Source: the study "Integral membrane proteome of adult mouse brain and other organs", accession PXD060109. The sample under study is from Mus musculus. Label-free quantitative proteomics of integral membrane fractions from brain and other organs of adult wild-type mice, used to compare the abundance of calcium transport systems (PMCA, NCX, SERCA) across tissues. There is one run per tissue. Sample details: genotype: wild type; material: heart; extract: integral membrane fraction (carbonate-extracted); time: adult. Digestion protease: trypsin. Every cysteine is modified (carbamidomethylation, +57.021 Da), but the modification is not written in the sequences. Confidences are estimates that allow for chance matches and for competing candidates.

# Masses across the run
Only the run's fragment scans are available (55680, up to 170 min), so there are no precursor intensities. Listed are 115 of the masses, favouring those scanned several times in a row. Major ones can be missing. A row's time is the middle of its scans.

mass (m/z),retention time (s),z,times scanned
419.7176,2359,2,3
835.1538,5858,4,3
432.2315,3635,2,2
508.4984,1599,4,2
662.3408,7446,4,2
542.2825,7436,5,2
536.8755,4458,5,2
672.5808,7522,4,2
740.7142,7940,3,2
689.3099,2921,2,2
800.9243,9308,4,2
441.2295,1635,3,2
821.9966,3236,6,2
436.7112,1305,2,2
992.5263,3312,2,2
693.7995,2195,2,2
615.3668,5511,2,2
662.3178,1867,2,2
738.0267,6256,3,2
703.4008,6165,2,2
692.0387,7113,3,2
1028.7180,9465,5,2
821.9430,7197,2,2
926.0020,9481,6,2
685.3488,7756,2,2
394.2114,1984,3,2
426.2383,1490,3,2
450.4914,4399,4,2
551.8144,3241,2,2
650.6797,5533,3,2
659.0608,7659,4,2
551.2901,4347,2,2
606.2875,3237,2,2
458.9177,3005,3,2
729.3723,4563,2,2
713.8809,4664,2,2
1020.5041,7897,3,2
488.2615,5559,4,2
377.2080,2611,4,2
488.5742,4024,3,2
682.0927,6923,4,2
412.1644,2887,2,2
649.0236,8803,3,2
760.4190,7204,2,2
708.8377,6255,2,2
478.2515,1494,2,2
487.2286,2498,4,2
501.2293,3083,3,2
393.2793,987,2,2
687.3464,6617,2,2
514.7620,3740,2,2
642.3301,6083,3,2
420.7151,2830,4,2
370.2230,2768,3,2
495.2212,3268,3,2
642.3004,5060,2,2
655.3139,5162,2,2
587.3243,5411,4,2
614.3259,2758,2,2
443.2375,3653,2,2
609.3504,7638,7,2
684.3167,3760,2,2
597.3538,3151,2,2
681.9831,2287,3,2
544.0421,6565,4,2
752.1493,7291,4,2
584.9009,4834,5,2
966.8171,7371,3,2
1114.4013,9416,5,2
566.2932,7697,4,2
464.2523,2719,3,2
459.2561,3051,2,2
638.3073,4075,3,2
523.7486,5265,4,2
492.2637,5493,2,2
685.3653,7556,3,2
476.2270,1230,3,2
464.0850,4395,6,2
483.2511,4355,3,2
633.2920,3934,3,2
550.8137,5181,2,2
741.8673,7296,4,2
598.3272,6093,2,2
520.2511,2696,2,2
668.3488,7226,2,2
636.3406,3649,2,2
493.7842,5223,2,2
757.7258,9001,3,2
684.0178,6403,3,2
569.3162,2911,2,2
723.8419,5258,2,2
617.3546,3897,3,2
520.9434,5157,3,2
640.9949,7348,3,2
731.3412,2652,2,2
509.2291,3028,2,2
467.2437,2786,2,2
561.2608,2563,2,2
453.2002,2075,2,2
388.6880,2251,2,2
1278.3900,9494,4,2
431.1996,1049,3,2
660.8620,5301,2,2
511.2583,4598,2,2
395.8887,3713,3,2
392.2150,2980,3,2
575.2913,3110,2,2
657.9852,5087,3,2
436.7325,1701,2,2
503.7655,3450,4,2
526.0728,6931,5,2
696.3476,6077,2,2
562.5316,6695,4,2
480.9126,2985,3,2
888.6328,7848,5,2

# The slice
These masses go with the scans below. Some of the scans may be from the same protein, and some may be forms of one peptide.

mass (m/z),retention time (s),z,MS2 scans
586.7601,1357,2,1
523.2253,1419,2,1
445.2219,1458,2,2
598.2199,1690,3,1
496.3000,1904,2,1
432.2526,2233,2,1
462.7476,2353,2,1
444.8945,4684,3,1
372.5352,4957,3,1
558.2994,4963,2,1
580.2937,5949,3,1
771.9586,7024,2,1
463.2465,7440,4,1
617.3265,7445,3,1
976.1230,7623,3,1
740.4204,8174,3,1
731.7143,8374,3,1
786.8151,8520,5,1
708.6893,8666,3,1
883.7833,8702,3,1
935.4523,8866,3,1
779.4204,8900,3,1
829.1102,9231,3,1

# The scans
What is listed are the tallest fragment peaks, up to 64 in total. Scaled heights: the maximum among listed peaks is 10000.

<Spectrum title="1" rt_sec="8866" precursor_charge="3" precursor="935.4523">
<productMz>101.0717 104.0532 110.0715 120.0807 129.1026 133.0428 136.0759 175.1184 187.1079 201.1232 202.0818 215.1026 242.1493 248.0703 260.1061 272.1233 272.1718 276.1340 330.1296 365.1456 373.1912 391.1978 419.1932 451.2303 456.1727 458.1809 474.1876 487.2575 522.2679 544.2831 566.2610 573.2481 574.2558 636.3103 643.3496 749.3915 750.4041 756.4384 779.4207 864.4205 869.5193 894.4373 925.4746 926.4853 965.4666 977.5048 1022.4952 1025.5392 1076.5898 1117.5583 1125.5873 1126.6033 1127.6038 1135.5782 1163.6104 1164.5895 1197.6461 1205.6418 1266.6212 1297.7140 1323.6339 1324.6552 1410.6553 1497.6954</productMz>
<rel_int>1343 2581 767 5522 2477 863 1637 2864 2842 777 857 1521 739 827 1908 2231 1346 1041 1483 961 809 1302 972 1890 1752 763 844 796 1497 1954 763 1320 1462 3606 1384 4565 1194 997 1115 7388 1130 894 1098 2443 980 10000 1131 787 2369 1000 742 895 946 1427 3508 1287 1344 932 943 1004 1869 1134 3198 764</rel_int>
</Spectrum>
Possible peptides:
#1 DVGFFQSLAGLMQSCSVLDLNAFER | 99%
From: Ryanodine receptor 2 (Ryr2, E9Q401)
Matched peaks:
mz,ion
101.0717,Imm-Q
104.0532,Imm-M
120.0807,Imm-F
133.0428,Imm-C(cam)
175.1184,y1
187.1079,a2
201.1232,int(SL)
215.1026,b2
242.1493,int(LAG)
248.0703,int(SC)
260.1061,int(MQ)
272.1233,b3
276.1340,int(FQ)
373.1912,int(LMQ)
391.1978,a4
419.1932,b4
451.2303,y3
522.2679,y4
566.2610,b5
636.3103,y5
749.3915,y6
864.4205,y7
894.4373,b8
965.4666,b9
977.5048,y8
1022.4952,b10
1117.5583,b11-H2O
1135.5782,b11
1163.6104,y10
1266.6212,b12
1323.6339,y11
1410.6553,y12

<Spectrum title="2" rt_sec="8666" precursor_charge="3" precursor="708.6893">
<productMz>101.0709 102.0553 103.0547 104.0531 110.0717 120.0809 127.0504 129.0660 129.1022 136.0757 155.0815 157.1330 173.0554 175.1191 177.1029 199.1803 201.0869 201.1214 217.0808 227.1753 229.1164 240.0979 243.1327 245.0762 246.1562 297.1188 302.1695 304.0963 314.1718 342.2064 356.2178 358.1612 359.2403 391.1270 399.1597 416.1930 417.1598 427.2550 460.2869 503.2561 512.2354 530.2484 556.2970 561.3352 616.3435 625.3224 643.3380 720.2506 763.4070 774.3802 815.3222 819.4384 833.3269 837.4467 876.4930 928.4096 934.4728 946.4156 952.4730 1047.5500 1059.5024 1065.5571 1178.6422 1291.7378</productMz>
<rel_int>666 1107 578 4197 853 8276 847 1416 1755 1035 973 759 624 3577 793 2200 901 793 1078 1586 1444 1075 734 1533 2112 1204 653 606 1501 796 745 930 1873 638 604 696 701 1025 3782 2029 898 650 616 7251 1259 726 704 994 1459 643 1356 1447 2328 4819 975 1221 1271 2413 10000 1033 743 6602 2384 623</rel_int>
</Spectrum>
Possible peptides:
#1 GDMSEAELLILDEFTTLAR | 99%
From: Ryanodine receptor 2 (Ryr2, E9Q401)
Matched peaks:
mz,ion
102.0553,Imm-E
104.0531,Imm-M
120.0809,Imm-F
173.0554,b2
175.1191,y1
199.1803,int(LL-CO)
201.0869,int(EA)
201.1214,int(LD-CO)
217.0808,int(SE)
227.1753,int(LL)
229.1164,int(LD)
243.1327,int(EL)
245.0762,int(DE)
246.1562,y2
304.0963,b3
314.1718,int(AEL)
356.2178,int(ELL)
358.1612,int(LDE)
359.2403,y3
391.1270,b4
417.1598,int(SEAE)
427.2550,int(AELL)
460.2869,y4
561.3352,y5
720.2506,b7
815.3222,b8-H2O
819.4384,y7-H2O
833.3269,b8
837.4467,y7
928.4096,b9-H2O
946.4156,b9
952.4730,y8
1047.5500,y9-H2O
1059.5024,b10
1065.5571,y9
1178.6422,y10

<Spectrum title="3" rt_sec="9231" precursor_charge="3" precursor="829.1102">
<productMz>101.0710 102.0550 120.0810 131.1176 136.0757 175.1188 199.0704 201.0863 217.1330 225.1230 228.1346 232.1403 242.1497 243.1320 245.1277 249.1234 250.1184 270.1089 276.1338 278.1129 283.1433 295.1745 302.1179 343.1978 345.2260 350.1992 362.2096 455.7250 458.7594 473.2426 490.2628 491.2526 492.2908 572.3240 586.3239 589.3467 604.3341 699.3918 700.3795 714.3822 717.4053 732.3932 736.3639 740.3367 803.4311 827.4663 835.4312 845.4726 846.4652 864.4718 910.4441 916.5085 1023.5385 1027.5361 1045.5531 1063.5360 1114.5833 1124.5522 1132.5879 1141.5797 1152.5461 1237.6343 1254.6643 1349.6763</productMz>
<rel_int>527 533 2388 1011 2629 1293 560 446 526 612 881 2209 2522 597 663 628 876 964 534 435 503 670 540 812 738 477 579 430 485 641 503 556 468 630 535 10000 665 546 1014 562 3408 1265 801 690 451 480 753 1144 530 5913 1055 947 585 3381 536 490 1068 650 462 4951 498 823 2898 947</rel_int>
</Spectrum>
Possible peptides:
#1 LQTFLELAESVLNYFQPFLGR | 99%
From: Ryanodine receptor 2 (Ryr2, E9Q401)
Matched peaks:
mz,ion
101.0710,Imm-Q
102.0550,Imm-E
120.0810,Imm-F
136.0757,Imm-Y
175.1188,y1
201.0863,int(AE)
217.1330,int(PF-CO)
225.1230,b2-NH3
228.1346,int(LN)
232.1403,y2
242.1497,b2
243.1320,int(LE)
245.1277,int(PF)
249.1234,int(TF)
250.1184,int(NY-CO)
276.1338,int(FQ)
278.1129,int(NY)
295.1745,y5^2
343.1978,b3
345.2260,y3
362.2096,int(TFL)
473.2426,b4-NH3
490.2628,b4
491.2526,int(TFLE)
492.2908,y4
572.3240,y5-NH3
586.3239,b5-NH3
589.3467,y5
700.3795,y6-NH3
714.3822,b6-H2O
717.4053,y6
732.3932,b6
827.4663,b7-H2O
845.4726,b7
864.4718,y7
916.5085,b8
1027.5361,y8
1045.5531,b9
1114.5833,b10-H2O
1124.5522,y9-NH3
1132.5879,b10
1141.5797,y9
1237.6343,y10-NH3
1254.6643,y10

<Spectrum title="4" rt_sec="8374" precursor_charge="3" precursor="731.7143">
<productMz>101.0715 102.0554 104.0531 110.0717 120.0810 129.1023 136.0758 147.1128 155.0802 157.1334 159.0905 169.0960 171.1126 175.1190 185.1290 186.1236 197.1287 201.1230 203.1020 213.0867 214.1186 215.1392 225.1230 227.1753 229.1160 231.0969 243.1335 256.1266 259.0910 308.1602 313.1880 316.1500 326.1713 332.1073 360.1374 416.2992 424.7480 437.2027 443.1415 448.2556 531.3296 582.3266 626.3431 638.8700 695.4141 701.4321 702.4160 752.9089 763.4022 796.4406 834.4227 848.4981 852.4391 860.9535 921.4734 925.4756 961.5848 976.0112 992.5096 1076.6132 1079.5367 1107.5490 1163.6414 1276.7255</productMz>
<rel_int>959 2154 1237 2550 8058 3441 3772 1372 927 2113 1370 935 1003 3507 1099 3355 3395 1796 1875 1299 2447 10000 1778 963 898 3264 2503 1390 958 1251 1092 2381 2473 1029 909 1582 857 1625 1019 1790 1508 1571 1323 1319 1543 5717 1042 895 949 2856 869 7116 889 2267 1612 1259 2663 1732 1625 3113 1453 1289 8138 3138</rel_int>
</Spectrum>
Possible peptides:
#1 ELTEESDLLSDIFGLDLKR | 99%
From: Ryanodine receptor 2 (Ryr2, E9Q401)
Matched peaks:
mz,ion
102.0554,a1
120.0810,Imm-F
171.1126,int(GL)
175.1190,y1
201.1230,int(LS)
203.1020,int(TE-CO)
213.0867,int(TE-H2O)
215.1392,a2
225.1230,b2-H2O
227.1753,int(LL)
231.0969,int(TE)
243.1335,b2
259.0910,int(EE)
316.1500,int(SDL)
326.1713,b3-H2O
332.1073,int(ESD)
416.2992,y3
424.7480,y7^2
531.3296,y4
582.3266,y10^2
638.8700,y11^2
695.4141,y12^2
701.4321,y6
796.4406,y14^2
848.4981,y7
852.4391,y15-NH3^2
860.9535,y15^2
925.4756,y16^2
961.5848,y8
976.0112,y17^2
1076.6132,y9
1163.6414,y10
1276.7255,y11

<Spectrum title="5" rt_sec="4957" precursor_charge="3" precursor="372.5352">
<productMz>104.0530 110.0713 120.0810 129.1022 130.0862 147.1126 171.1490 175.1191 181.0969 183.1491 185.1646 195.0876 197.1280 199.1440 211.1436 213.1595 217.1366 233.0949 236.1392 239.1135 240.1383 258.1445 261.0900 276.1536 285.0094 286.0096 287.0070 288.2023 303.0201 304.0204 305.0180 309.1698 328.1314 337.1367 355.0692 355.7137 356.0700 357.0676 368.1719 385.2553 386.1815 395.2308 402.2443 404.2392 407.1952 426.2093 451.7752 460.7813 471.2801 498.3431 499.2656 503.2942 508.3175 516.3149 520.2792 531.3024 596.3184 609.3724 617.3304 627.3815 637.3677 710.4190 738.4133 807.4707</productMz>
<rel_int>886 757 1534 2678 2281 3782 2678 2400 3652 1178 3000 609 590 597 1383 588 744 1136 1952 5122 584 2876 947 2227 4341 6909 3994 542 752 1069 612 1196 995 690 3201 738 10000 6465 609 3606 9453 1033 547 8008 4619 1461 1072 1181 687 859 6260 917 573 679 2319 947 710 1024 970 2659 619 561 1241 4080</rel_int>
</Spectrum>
Possible peptides:
#1 THFLPLMEK | 99%
From: Ryanodine receptor 2 (Ryr2, E9Q401)
Matched peaks:
mz,ion
104.0530,Imm-M
110.0713,Imm-H
120.0810,Imm-F
129.1022,y1-H2O
130.0862,y1-NH3
147.1126,y1
239.1135,b2
258.1445,y2-H2O
276.1536,y2
309.1698,y5^2
368.1719,b3-H2O
386.1815,b3
407.1952,y3
499.2656,b4
520.2792,y4
596.3184,b5
617.3304,y5

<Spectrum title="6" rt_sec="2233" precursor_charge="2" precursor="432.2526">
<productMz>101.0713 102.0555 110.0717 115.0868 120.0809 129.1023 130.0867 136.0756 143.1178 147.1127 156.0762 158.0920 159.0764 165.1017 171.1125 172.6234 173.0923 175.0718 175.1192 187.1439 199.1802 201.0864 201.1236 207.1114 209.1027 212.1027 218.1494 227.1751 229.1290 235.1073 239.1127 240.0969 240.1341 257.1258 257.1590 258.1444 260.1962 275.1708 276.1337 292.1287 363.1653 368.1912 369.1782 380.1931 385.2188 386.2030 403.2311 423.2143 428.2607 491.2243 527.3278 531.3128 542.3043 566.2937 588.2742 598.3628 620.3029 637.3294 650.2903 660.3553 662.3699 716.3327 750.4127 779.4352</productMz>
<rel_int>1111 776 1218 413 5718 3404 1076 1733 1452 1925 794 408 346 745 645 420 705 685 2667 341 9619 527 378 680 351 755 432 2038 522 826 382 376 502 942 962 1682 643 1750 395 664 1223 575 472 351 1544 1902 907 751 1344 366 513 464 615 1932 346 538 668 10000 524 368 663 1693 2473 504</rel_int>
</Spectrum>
Possible peptides:
#1 IIAYQQK | 99%
From: Ryanodine receptor 2 (Ryr2, E9Q401)
Matched peaks:
mz,ion
101.0713,Imm-Q
129.1023,y1-H2O
130.0867,y1-NH3
136.0756,Imm-Y
147.1127,y1
199.1802,a2
207.1114,int(AY-CO)
227.1751,b2
229.1290,int(QQ-CO)
235.1073,int(AY)
257.1258,int(QQ)
257.1590,y2-H2O
258.1444,y2-NH3
275.1708,y2
292.1287,int(YQ)
363.1653,int(AYQ)
385.2188,y3-H2O
386.2030,y3-NH3
403.2311,y3
491.2243,int(AYQQ)
566.2937,y4
620.3029,y5-NH3
637.3294,y5
750.4127,y6

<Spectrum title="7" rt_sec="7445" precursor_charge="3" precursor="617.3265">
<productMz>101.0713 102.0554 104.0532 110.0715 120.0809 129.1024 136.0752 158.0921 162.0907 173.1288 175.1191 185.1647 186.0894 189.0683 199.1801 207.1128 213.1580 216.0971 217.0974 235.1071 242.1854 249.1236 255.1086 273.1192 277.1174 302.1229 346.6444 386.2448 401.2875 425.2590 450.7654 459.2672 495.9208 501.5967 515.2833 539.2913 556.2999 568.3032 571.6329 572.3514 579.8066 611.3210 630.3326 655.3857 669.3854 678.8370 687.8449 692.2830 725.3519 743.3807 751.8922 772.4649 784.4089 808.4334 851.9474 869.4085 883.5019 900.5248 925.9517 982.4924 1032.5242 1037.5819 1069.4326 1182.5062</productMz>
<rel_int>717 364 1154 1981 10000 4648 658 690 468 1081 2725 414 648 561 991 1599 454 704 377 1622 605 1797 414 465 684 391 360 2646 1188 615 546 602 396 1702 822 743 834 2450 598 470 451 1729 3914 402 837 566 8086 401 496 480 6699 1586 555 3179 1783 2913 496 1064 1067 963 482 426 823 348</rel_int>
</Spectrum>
Possible peptides:
#1 FSLKDTEEEVRDIIR | 99%
From: Ryanodine receptor 2 (Ryr2, E9Q401)
Matched peaks:
mz,ion
102.0554,Imm-E
120.0809,Imm-F
158.0921,y1-NH3
175.1191,y1
207.1128,a2
217.0974,b2-H2O
235.1071,b2
242.1854,int(LK)
386.2448,y6^2
401.2875,y3
450.7654,y7^2
501.5967,y12^3
515.2833,y8^2
539.2913,y13^3
568.3032,y14^3
579.8066,y9^2
611.3210,p-H2O^3
630.3326,y10^2
655.3857,y5-NH3
678.8370,y11-H2O^2
687.8449,y11^2
725.3519,b12^2
743.3807,y12-NH3^2
751.8922,y12^2
808.4334,y13^2
851.9474,y14^2
883.5019,y7-NH3
900.5248,y7

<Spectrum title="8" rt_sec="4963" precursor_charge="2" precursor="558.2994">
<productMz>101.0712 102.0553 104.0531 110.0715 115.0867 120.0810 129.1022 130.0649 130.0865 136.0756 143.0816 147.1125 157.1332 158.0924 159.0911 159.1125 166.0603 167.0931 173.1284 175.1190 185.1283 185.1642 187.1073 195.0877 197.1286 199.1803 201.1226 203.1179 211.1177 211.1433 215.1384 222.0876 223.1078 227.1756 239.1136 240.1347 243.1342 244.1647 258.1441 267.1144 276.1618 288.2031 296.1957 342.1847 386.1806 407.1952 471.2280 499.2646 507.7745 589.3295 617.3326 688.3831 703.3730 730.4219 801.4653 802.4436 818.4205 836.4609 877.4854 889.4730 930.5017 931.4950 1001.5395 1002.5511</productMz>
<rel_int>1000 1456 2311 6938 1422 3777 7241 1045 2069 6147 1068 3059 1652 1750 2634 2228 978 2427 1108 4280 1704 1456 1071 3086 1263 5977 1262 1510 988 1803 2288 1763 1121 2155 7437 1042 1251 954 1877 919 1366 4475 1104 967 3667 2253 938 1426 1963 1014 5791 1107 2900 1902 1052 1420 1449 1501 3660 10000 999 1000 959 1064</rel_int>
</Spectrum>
The same neutral mass as scan 5, in a different charge state and at about the same time. The peaks in common include that scan's b2, b3, b4, y1, y3 and y5.
Possible peptides:
#1 THFLPLMEK | 99%
From: Ryanodine receptor 2 (Ryr2, E9Q401)
Matched peaks:
mz,ion
102.0553,Imm-E
104.0531,Imm-M
110.0715,Imm-H
120.0810,Imm-F
129.1022,y1-H2O
130.0865,y1-NH3
147.1125,y1
211.1177,a2
239.1136,b2
258.1441,y2-H2O
342.1847,int(PLM)
386.1806,b3
407.1952,y3
471.2280,int(PLME)
499.2646,b4
507.7745,y8^2
617.3326,y5
730.4219,y6
877.4854,y7

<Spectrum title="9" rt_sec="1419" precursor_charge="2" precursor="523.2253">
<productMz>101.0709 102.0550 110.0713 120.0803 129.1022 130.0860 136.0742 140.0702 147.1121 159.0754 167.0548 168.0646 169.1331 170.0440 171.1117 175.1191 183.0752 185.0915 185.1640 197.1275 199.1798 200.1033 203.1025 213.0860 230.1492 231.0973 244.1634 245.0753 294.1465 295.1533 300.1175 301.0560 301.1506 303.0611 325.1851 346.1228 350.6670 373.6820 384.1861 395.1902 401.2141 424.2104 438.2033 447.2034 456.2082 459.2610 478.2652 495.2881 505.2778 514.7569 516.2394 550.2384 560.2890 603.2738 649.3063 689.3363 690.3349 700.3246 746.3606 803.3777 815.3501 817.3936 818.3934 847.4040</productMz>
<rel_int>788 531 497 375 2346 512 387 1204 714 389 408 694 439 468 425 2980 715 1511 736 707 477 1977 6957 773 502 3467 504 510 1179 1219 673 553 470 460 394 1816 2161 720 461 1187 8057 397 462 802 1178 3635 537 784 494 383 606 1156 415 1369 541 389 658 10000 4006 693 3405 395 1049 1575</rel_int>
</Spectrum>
Possible peptides:
#1 TEDPSDPER | 99%
From: Ryanodine receptor 2 (Ryr2, E9Q401)
Matched peaks:
mz,ion
102.0550,Imm-E
175.1191,y1
185.0915,int(PS)
203.1025,a2
213.0860,b2-H2O
231.0973,b2
245.0753,int(ED)
300.1175,int(DPS)
346.1228,b3
350.6670,y6^2
384.1861,y3-NH3
401.2141,y3
516.2394,y4
603.2738,y5
700.3246,y6
815.3501,y7
Further peaks fit a co-eluting peptide: AQTPVQSCR (2+, m/z 523.76): b2 200.1033, b3 301.1506, y4 550.2384, y5 649.3063, y6 746.3606, y7 847.4040

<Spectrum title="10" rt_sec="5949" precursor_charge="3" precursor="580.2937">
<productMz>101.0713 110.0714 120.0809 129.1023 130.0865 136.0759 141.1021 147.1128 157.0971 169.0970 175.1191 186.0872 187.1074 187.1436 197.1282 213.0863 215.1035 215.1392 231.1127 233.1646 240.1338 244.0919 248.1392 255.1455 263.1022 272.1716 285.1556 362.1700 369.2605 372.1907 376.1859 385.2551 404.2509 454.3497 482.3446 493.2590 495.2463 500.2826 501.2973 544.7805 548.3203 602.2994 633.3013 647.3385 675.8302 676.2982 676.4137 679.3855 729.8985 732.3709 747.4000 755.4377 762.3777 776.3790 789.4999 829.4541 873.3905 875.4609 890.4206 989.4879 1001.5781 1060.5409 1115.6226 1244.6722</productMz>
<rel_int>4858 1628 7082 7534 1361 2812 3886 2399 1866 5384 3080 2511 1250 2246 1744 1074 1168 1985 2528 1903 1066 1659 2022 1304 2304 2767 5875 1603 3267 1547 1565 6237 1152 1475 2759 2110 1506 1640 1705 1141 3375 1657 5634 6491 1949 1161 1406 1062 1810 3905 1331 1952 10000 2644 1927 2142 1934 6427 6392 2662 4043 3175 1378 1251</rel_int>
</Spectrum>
Possible peptides:
#1 QFIFDVVNEGGEKEK | 99%
From: Ryanodine receptor 2 (Ryr2, E9Q401)
Matched peaks:
mz,ion
101.0713,a1
120.0809,Imm-F
129.1023,y1-H2O
130.0865,y1-NH3
147.1128,y1
244.0919,int(EGG)
248.1392,a2
362.1700,int(FDV)
372.1907,b3-NH3
376.1859,int(IFD)
404.2509,y3
495.2463,y9^2
544.7805,y10^2
602.2994,y11^2
633.3013,b5-H2O
647.3385,y6
675.8302,y12^2
732.3709,b13^2
776.3790,y7
873.3905,y8-NH3
890.4206,y8
989.4879,y9

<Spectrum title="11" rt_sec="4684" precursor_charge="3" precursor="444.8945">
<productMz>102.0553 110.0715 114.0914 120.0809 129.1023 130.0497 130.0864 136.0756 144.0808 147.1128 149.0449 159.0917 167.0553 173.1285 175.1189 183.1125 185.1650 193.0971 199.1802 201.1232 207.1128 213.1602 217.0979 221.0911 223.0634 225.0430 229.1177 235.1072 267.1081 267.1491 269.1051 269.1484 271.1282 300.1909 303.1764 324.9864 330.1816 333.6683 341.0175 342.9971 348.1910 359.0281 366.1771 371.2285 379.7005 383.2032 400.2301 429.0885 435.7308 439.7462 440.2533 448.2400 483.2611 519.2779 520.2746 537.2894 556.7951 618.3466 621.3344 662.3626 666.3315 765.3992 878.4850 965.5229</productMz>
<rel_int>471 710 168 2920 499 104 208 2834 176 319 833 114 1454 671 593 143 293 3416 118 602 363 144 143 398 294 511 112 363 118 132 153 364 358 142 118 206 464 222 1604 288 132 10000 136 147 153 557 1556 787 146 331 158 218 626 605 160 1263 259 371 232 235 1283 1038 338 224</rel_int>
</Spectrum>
Possible peptides:
#1 GYFSLVEHPQR | 99%
From: Ryanodine receptor 2 (Ryr2, E9Q401)
Matched peaks:
mz,ion
102.0553,Imm-E
110.0715,Imm-H
120.0809,Imm-F
136.0756,Imm-Y
173.1285,int(SL-CO)
175.1189,y1
183.1125,int(SL-H2O)
185.1650,int(LV-CO)
193.0971,a2
201.1232,int(SL)
207.1128,int(FS-CO)
213.1602,int(LV)
217.0979,int(FS-H2O)
221.0911,b2
229.1177,int(VE)
235.1072,int(FS)
267.1081,int(EH)
269.1484,y4^2
300.1909,int(SLV)
303.1764,y2
330.1816,int(FSL-H2O)
333.6683,y5^2
348.1910,int(FSL)
366.1771,int(VEH)
383.2032,y6^2
400.2301,y3
439.7462,y7^2
483.2611,y8^2
519.2779,y4-H2O
537.2894,y4
556.7951,y9^2
666.3315,y5
765.3992,y6
878.4850,y7
965.5229,y8

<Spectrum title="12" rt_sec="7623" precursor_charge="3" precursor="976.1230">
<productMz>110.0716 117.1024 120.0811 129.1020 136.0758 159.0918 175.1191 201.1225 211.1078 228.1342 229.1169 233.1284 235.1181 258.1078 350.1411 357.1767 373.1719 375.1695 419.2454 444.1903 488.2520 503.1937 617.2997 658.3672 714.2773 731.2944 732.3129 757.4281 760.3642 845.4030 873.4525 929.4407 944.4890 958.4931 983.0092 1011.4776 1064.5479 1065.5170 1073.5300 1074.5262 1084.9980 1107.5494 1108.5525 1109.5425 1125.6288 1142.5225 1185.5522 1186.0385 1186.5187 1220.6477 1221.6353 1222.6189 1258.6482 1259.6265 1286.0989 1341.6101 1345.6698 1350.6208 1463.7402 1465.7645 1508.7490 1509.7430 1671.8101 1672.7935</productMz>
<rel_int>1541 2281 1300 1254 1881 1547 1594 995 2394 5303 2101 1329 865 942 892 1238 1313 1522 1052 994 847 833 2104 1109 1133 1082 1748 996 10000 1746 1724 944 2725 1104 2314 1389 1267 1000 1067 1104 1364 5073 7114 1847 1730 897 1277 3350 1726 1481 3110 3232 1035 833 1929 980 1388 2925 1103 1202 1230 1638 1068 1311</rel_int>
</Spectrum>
Possible peptides:
#1 VQESISDFYWYYSGKDIIDEQGQR | 99%
From: Ryanodine receptor 2 (Ryr2, E9Q401)
Matched peaks:
mz,ion
120.0811,Imm-F
136.0758,Imm-Y
159.0918,Imm-W
175.1191,y1
211.1078,b2-NH3
228.1342,b2
357.1767,b3
488.2520,y4
617.2997,y5
732.3129,y6
845.4030,y7
929.4407,y15^2
958.4931,y8
1073.5300,y9
1074.5262,y9 13C
1185.5522,y19^2
1258.6482,y11
1341.6101,y22-NH3^2
1345.6698,y12
1508.7490,y13
1509.7430,y13 13C
1671.8101,y14
Further peaks fit a co-eluting peptide: VEMENQIYAIPEDIMR (2+, m/z 975.97): b2 229.1169, y3 419.2454, y6 760.3642, y7 873.4525, y8 944.4890, y9 1107.5494

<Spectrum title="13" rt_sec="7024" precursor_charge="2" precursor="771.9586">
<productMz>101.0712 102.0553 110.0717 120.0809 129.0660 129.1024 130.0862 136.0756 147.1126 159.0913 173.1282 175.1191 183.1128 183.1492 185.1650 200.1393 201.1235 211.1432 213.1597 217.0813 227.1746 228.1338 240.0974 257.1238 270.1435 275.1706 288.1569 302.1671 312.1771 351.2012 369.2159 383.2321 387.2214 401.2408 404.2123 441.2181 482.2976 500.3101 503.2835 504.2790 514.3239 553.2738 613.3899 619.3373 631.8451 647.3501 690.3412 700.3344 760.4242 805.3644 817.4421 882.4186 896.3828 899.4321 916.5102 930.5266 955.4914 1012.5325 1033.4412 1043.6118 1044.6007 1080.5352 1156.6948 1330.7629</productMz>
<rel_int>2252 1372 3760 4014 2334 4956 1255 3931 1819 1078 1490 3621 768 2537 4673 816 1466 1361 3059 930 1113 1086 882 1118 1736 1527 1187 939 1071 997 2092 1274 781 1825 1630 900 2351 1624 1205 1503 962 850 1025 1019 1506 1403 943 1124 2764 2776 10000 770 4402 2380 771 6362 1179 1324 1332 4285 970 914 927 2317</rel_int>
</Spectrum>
Possible peptides:
#1 IVSSLLLGGSLVEGAK | 99%
From: Ryanodine receptor 2 (Ryr2, E9Q401)
Matched peaks:
mz,ion
101.0712,int(GA-CO)
102.0553,Imm-E
129.0660,int(GA)
129.1024,y1-H2O
130.0862,y1-NH3
147.1126,y1
185.1650,a2
200.1393,y2-H2O
201.1235,y2-NH3
213.1597,b2
227.1746,int(LL)
228.1338,int(LGG)
270.1435,int(SSL-H2O)
275.1706,y3
288.1569,int(SSL)
369.2159,b4-H2O
387.2214,b4
401.2408,int(SSLL)
404.2123,y4
482.2976,b5-H2O
500.3101,b5
503.2835,y5
613.3899,b6
760.4242,y8
817.4421,y9
930.5266,y10
1043.6118,y11
1156.6948,y12
1330.7629,y14

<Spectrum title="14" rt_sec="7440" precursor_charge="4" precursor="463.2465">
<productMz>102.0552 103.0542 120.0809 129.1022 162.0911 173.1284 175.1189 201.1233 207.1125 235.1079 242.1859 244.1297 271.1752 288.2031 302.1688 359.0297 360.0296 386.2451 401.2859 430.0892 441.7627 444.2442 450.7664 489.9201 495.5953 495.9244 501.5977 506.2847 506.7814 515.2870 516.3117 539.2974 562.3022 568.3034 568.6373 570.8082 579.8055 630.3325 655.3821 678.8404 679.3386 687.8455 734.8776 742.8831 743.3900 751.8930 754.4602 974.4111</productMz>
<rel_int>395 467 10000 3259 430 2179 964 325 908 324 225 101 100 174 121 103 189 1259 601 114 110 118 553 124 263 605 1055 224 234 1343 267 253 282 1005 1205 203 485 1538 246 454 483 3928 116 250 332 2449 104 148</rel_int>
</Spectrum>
Same neutral mass as scan 7, at another charge and at about the same time. Shared peaks include that scan's y8^2, y9^2, y10^2, y11^2, y12^2, y12^3, y13^3 and y14^3.
Possible peptides:
#1 FSLKDTEEEVRDIIR | 99%
From: Ryanodine receptor 2 (Ryr2, E9Q401)
Matched peaks:
mz,ion
102.0552,Imm-E
120.0809,Imm-F
173.1284,int(SL-CO)
175.1189,y1
201.1233,int(SL)
207.1125,a2
235.1079,b2
242.1859,int(LK)
244.1297,int(KD)
271.1752,y2-NH3
288.2031,y2
386.2451,y6^2
401.2859,y3
441.7627,y7-H2O^2
444.2442,int(SLKD)
450.7664,y7^2
501.5977,y12^3
506.2847,y8-H2O^2
506.7814,y8-H2O^2 13C
515.2870,y8^2
516.3117,y4
539.2974,y13^3
568.3034,y14^3
568.6373,y14^3 13C
570.8082,y9-H2O^2
579.8055,y9^2
630.3325,y10^2
655.3821,y5-NH3
678.8404,y11-H2O^2
679.3386,y11-NH3^2
687.8455,y11^2
742.8831,y12-H2O^2
743.3900,y12-H2O^2 13C
751.8930,y12^2
754.4602,y6-NH3

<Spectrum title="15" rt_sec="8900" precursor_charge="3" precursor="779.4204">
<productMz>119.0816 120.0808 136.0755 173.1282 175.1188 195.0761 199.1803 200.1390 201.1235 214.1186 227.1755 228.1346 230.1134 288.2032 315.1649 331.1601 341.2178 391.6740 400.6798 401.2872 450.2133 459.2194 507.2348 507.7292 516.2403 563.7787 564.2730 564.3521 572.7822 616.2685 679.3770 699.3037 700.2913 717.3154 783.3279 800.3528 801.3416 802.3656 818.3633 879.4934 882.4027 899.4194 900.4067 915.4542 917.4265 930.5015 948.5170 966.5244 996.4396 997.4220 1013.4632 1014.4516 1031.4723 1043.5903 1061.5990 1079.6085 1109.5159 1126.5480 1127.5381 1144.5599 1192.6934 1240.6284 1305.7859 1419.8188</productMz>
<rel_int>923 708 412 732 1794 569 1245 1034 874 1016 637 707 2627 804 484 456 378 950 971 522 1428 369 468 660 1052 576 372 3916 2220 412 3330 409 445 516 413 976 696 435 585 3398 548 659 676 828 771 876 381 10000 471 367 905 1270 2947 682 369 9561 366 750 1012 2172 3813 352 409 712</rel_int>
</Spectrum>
Possible peptides:
#1 TQTGNNTTVNIIISTVDYLLR | 99%
From: Ryanodine receptor 2 (Ryr2, E9Q401)
Matched peaks:
mz,ion
136.0755,Imm-Y
173.1282,int(TV-CO)
175.1188,y1
199.1803,int(II-CO)
200.1390,int(NI-CO)
201.1235,int(TV)
214.1186,int(VN)
227.1755,int(II)
228.1346,int(NI)
230.1134,b2
288.2032,y2
315.1649,int(TVN)
331.1601,b3
341.2178,int(NII)
401.2872,y3
564.3521,y4
616.2685,b6
679.3770,y5
699.3037,b7-H2O
700.2913,b7-NH3
717.3154,b7
800.3528,b8-H2O
801.3416,b8-NH3
818.3633,b8
879.4934,y7
899.4194,b9-H2O
900.4067,b9-NH3
917.4265,b9
948.5170,y8-H2O
966.5244,y8
1013.4632,b10-H2O
1014.4516,b10-NH3
1031.4723,b10
1061.5990,y9-H2O
1079.6085,y9
1126.5480,b11-H2O
1127.5381,b11-NH3
1144.5599,b11
1192.6934,y10
1305.7859,y11
1419.8188,y12

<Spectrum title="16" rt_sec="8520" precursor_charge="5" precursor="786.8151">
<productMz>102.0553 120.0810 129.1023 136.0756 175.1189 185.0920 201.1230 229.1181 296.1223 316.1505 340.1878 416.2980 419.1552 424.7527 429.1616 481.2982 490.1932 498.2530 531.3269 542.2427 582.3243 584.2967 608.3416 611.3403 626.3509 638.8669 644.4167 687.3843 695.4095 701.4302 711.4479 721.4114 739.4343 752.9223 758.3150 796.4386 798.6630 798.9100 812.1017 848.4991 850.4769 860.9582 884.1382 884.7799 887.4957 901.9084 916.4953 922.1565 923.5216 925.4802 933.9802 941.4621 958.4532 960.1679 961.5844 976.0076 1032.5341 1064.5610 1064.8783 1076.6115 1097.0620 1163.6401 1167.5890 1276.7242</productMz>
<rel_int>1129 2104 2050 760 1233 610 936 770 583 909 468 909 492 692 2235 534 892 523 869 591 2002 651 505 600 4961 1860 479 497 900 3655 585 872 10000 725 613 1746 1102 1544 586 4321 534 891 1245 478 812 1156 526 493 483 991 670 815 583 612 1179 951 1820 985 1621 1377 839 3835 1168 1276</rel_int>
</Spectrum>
Compared with scan 4, this peptide measures about 1736.92 Da heavier. Shared peaks include scan 4's y10^2, y11, y11^2, y12^2, y14^2, y15^2, y16^2 and y17^2.
Possible peptides:
#1 KPLESALPSEDLTDLKELTEESDLLSDIFGLDLKR | 99%
From: Ryanodine receptor 2 (Ryr2, E9Q401)
Matched peaks:
mz,ion
102.0553,Imm-E
120.0810,Imm-F
175.1189,y1
185.0920,int(PS)
201.1230,int(LS)
229.1181,int(DL)
316.1505,int(SDL)
340.1878,int(PLE)
416.2980,y3
424.7527,y7^2
429.1616,int(PSED)
481.2982,y8^2
498.2530,int(PLESA)
531.3269,y4
542.2427,int(PSEDL)
582.3243,y10^2
584.2967,b11^2
608.3416,b6-H2O
611.3403,int(PLESAL)
626.3509,b6
638.8669,y11^2
695.4095,y12^2
701.4302,y6
739.4343,b7
752.9223,y13^2
796.4386,y14^2
812.1017,y21^3
848.4991,y7
860.9582,y15^2
884.1382,y23^3
923.5216,b9
925.4802,y16^2
933.9802,b17^2
960.1679,y25^3
961.5844,y8
976.0076,y17^2
1076.6115,y9
1097.0620,y19^2
1163.6401,y10
1167.5890,b11
1276.7242,y11

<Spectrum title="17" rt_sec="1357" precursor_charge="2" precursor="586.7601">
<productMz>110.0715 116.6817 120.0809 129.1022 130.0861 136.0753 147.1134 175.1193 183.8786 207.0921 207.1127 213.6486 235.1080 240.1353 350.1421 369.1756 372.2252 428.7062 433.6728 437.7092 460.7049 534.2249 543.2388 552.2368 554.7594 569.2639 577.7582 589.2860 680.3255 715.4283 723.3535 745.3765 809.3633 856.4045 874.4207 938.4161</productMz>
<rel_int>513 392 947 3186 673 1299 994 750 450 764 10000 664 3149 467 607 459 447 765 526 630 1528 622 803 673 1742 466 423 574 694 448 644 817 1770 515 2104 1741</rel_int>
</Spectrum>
Possible peptides:
#1 SFEEKEM[+15.9949]EK | 99%
From: Ryanodine receptor 2 (Ryr2, E9Q401) (or a close relative)
Matched peaks:
mz,ion
120.0809,Imm-F
129.1022,y1-H2O
130.0861,y1-NH3
147.1134,y1
207.1127,a2
235.1080,b2
460.7049,y7-H2O^2
534.2249,y4-H2O
543.2388,y8^2
552.2368,y4
554.7594,p-CH4SO^2
577.7582,p-H2O^2
680.3255,y5
745.3765,y6-CH4SO
809.3633,y6
874.4207,y7-CH4SO
938.4161,y7

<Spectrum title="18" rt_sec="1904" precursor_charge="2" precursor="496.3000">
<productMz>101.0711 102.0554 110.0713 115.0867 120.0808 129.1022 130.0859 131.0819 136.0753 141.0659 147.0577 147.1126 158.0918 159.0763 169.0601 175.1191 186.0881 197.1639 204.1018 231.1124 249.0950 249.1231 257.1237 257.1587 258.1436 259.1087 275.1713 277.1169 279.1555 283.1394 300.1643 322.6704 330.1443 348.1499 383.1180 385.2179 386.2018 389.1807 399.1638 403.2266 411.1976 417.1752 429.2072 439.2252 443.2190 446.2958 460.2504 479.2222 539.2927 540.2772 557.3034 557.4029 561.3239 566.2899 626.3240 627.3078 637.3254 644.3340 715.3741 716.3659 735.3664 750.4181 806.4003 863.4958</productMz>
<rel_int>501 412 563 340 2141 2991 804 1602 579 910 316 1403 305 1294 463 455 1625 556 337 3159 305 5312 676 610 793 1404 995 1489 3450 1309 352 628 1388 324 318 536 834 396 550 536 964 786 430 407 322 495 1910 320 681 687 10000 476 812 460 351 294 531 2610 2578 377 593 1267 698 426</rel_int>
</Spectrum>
Relative to scan 6, the neutral mass is about 128.09 Da heavier. The peaks in common include that scan's y1, y2, y3, y4, y5 and y6.
Possible peptides:
#1 KIIAYQQK | 90%
From: Ryanodine receptor 2 (Ryr2, E9Q401)
Matched peaks:
mz,ion
101.0711,Imm-Q
129.1022,y1-H2O
130.0859,y1-NH3
136.0753,Imm-Y
147.1126,y1
257.1587,y2-H2O
258.1436,y2-NH3
275.1713,y2
385.2179,y3-H2O
386.2018,y3-NH3
403.2266,y3
566.2899,y4
637.3254,y5
750.4181,y6
863.4958,y7
Further peaks fit a co-eluting peptide: EFASPGQQK (2+, m/z 496.25): b2 277.1169, y4 460.2504, y5 557.3034, y6 644.3340, y7 715.3741

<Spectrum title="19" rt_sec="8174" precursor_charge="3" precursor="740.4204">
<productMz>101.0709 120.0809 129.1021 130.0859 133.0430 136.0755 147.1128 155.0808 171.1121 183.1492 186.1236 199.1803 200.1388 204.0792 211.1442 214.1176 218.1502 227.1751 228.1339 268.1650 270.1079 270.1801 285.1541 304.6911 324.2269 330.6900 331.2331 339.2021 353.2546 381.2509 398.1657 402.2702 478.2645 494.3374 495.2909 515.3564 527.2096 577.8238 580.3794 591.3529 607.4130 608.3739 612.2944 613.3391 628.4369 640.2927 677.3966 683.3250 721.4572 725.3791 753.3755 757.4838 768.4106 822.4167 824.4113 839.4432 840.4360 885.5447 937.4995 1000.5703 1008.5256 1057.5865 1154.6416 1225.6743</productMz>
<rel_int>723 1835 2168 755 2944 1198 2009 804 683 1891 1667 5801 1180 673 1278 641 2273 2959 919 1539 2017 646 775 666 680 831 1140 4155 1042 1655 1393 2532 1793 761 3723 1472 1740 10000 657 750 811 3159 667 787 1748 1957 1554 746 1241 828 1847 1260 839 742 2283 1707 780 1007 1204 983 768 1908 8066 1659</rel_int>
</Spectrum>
Possible peptides:
#1 LLPIGLNICAPGDQELIALAK | 99%
From: Ryanodine receptor 2 (Ryr2, E9Q401)
Matched peaks:
mz,ion
101.0709,Imm-Q
129.1021,y1-H2O
130.0859,y1-NH3
133.0430,Imm-C(cam)
147.1128,y1
155.0808,int(PG)
171.1121,int(IG)
183.1492,int(LP-CO)
199.1803,a2
200.1388,y2-H2O
211.1442,int(LP)
218.1502,y2
227.1751,b2
228.1339,int(LN)
268.1650,int(PIG)
270.1079,int(PGD)
285.1541,int(GLN)
324.2269,b3
331.2331,y3
381.2509,int(LPIG)
398.1657,int(PGDQ)
402.2702,y4
494.3374,b5
495.2909,int(PIGLN)
515.3564,y5
527.2096,int(PGDQE)
577.8238,y11^2
607.4130,b6
608.3739,int(PIGLNI)
613.3391,y12^2
628.4369,y6
640.2927,int(PGDQEL)
721.4572,b7
757.4838,y7
885.5447,y8
1000.5703,y9
1057.5865,y10
1154.6416,y11
1225.6743,y12

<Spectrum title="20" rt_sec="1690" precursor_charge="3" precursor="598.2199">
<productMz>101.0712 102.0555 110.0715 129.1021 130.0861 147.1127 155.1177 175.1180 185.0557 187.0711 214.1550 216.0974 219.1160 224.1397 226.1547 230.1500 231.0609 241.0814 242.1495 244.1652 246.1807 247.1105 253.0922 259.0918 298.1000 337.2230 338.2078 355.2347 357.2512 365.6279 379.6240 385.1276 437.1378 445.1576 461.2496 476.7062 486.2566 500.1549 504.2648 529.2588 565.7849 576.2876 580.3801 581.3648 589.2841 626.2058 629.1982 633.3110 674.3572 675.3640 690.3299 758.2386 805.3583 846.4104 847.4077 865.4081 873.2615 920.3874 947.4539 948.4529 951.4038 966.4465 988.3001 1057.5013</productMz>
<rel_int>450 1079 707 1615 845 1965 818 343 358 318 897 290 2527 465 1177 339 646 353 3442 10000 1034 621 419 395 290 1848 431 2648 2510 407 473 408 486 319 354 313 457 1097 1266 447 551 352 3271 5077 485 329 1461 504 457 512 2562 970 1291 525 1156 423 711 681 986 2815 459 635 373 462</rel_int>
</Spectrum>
Possible peptides:
#1 SCHDEEDDDGEEEVK | 99%
From: Ryanodine receptor 2 (Ryr2, E9Q401)
Matched peaks:
mz,ion
102.0555,Imm-E
110.0715,Imm-H
129.1021,y1-H2O
130.0861,y1-NH3
147.1127,y1
246.1807,y2
379.6240,b6^2
385.1276,b3
437.1378,b7^2
445.1576,int(GEEE)
486.2566,y4-H2O
500.1549,b4
504.2648,y4
629.1982,b5
633.3110,y5
690.3299,y6
758.2386,b6
805.3583,y7
873.2615,b7
920.3874,y8
988.3001,b8
Further peaks fit a co-eluting peptide: M[+15.9949]VTGDNVNTAR (2+, m/z 597.28): y1 175.1180, b2 247.1105, y4 461.2496, y6 674.3572, y8 846.4104, y9 947.4539

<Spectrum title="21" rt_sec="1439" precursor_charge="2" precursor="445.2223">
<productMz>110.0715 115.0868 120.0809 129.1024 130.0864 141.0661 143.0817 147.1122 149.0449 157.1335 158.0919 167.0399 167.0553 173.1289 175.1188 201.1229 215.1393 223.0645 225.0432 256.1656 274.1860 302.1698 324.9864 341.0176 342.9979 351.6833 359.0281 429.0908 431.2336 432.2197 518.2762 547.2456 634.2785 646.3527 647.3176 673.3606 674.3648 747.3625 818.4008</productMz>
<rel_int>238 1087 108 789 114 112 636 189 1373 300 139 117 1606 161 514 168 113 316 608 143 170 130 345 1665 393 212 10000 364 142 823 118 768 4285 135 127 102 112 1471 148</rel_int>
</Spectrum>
Possible peptides:
#1 AAISDQER | 99%
From: Ryanodine receptor 2 (Ryr2, E9Q401)
Matched peaks:
mz,ion
115.0868,a2
143.0817,b2
158.0919,y1-NH3
175.1188,y1
256.1656,b3
432.2197,y3
547.2456,y4
634.2785,y5
747.3625,y6
818.4008,y7

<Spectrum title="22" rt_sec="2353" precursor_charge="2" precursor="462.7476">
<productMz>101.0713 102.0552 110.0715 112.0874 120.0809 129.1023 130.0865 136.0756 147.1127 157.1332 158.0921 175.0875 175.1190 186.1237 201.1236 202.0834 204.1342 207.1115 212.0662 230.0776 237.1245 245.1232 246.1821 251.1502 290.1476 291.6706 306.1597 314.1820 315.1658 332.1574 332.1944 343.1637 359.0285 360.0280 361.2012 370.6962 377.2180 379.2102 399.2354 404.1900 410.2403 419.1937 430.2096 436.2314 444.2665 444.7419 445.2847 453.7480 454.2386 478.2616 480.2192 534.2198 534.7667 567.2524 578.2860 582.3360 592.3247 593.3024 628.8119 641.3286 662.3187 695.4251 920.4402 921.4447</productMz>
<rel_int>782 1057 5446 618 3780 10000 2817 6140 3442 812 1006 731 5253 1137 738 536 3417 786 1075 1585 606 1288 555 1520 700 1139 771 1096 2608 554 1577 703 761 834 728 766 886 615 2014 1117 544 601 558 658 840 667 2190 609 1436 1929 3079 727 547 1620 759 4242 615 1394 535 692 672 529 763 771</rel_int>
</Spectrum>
Possible peptides:
#1 [+27.9949]-SNIHLQGK | 75%
#2 S[+27.9949]NIHLQGK | 15%
The peaks do not settle the modification site.
From: Ryanodine receptor 2 (Ryr2, E9Q401)
Matched peaks, assuming the first:
mz,ion
101.0713,Imm-Q
110.0715,Imm-H
129.1023,y1-H2O
130.0865,y1-NH3
147.1127,y1
186.1237,y2-H2O
202.0834,a2
204.1342,y2
212.0662,b2-H2O
230.0776,b2
291.6706,y5^2
314.1820,y3-H2O
315.1658,a3
332.1944,y3
343.1637,b3
379.2102,int(HLQ)
436.2314,int(HLQG)
445.2847,y4
453.7480,p-H2O^2
454.2386,p-NH3^2
480.2192,b4
582.3360,y5
593.3024,b5
695.4251,y6

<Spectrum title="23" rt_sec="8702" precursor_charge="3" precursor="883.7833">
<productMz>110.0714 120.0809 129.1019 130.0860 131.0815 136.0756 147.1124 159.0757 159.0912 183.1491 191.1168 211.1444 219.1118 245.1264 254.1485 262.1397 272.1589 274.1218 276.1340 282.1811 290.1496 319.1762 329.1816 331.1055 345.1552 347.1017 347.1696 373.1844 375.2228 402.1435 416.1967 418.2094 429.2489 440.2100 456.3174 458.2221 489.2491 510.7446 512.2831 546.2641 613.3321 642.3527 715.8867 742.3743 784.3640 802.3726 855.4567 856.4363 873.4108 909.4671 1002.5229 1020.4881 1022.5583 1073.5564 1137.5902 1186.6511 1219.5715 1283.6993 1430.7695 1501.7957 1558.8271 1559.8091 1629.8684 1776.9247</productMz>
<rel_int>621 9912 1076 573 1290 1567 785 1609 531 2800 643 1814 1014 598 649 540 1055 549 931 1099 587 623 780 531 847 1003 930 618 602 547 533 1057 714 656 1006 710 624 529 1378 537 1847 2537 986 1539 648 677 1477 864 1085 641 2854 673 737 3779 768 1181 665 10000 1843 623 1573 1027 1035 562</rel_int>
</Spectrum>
Possible peptides:
#1 SALGECLAAFAGAFPIAFLETHLDK | 99%
From: Ryanodine receptor 2 (Ryr2, E9Q401)
Matched peaks:
mz,ion
110.0714,Imm-H
120.0809,Imm-F
129.1019,y1-H2O
130.0860,y1-NH3
131.0815,a2
147.1124,y1
159.0757,b2
183.1491,int(PI-CO)
191.1168,int(AF-CO)
211.1444,int(PI)
219.1118,int(AF)
245.1264,int(FP)
254.1485,b3-H2O
262.1397,y2
272.1589,b3
274.1218,int(CL)
276.1340,int(FAG)
282.1811,int(PIA)
290.1496,int(AAF)
329.1816,b4
347.1017,int(GEC)
347.1696,int(AFAG)
373.1844,int(GAFP)
375.2228,y3
416.1967,int(CLAA)
429.2489,int(AFPI)
440.2100,b5-H2O
458.2221,b5
512.2831,y4
613.3321,y5
642.3527,y11^2
715.8867,y12^2
742.3743,y6
784.3640,b8-H2O
802.3726,b8
855.4567,y7
873.4108,b9
1002.5229,y8
1020.4881,b10
1073.5564,y9
1186.6511,y10
1219.5715,b13
1283.6993,y11
1430.7695,y12
1501.7957,y13
1558.8271,y14
1629.8684,y15
1776.9247,y16

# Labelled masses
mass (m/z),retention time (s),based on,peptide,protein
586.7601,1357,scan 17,SFEEKEM[+15.9949]EK,Ryr2 (or a close relative)
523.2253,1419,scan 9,TEDPSDPER,Ryr2
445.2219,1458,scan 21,AAISDQER,Ryr2
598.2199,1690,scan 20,SCHDEEDDDGEEEVK,Ryr2
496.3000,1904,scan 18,KIIAYQQK,Ryr2
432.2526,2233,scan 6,IIAYQQK,Ryr2
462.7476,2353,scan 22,[+27.9949]-SNIHLQGK (site uncertain),Ryr2
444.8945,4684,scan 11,GYFSLVEHPQR,Ryr2
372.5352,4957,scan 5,THFLPLMEK,Ryr2
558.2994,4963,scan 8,THFLPLMEK,Ryr2
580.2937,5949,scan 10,QFIFDVVNEGGEKEK,Ryr2
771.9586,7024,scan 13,IVSSLLLGGSLVEGAK,Ryr2
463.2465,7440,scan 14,FSLKDTEEEVRDIIR,Ryr2
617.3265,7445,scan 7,FSLKDTEEEVRDIIR,Ryr2
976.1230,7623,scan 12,VQESISDFYWYYSGKDIIDEQGQR,Ryr2
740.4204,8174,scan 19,LLPIGLNICAPGDQELIALAK,Ryr2
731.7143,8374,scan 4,ELTEESDLLSDIFGLDLKR,Ryr2
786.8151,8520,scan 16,KPLESALPSEDLTDLKELTEESDLLSDIFGLDLKR,Ryr2
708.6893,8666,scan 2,GDMSEAELLILDEFTTLAR,Ryr2
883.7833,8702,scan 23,SALGECLAAFAGAFPIAFLETHLDK,Ryr2
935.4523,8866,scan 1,DVGFFQSLAGLMQSCSVLDLNAFER,Ryr2
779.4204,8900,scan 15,TQTGNNTTVNIIISTVDYLLR,Ryr2
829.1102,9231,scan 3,LQTFLELAESVLNYFQPFLGR,Ryr2

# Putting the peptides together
- Scans 1, 2, 3, 4, 5, 6, 7, 8, 9, 10, 11, 12, 13, 14, 15, 16, 17, 18, 19, 20, 21, 22 and 23: 21 peptides of Ryanodine receptor 2 (Ryr2, E9Q401). These scans cover residues 3152-3176, 3316-3324, 3345-3363, 3441-3448, 3472-3492, 3495-3517, 3537-3545, 3570-3580, 3697-3720, 3785-3809, 3859-3903, 4114-4134, 4170-4184, 4307-4322, 4351-4385 and 4481-4488 of its 4966 residues. 1 of the peptides could also come from a close relative.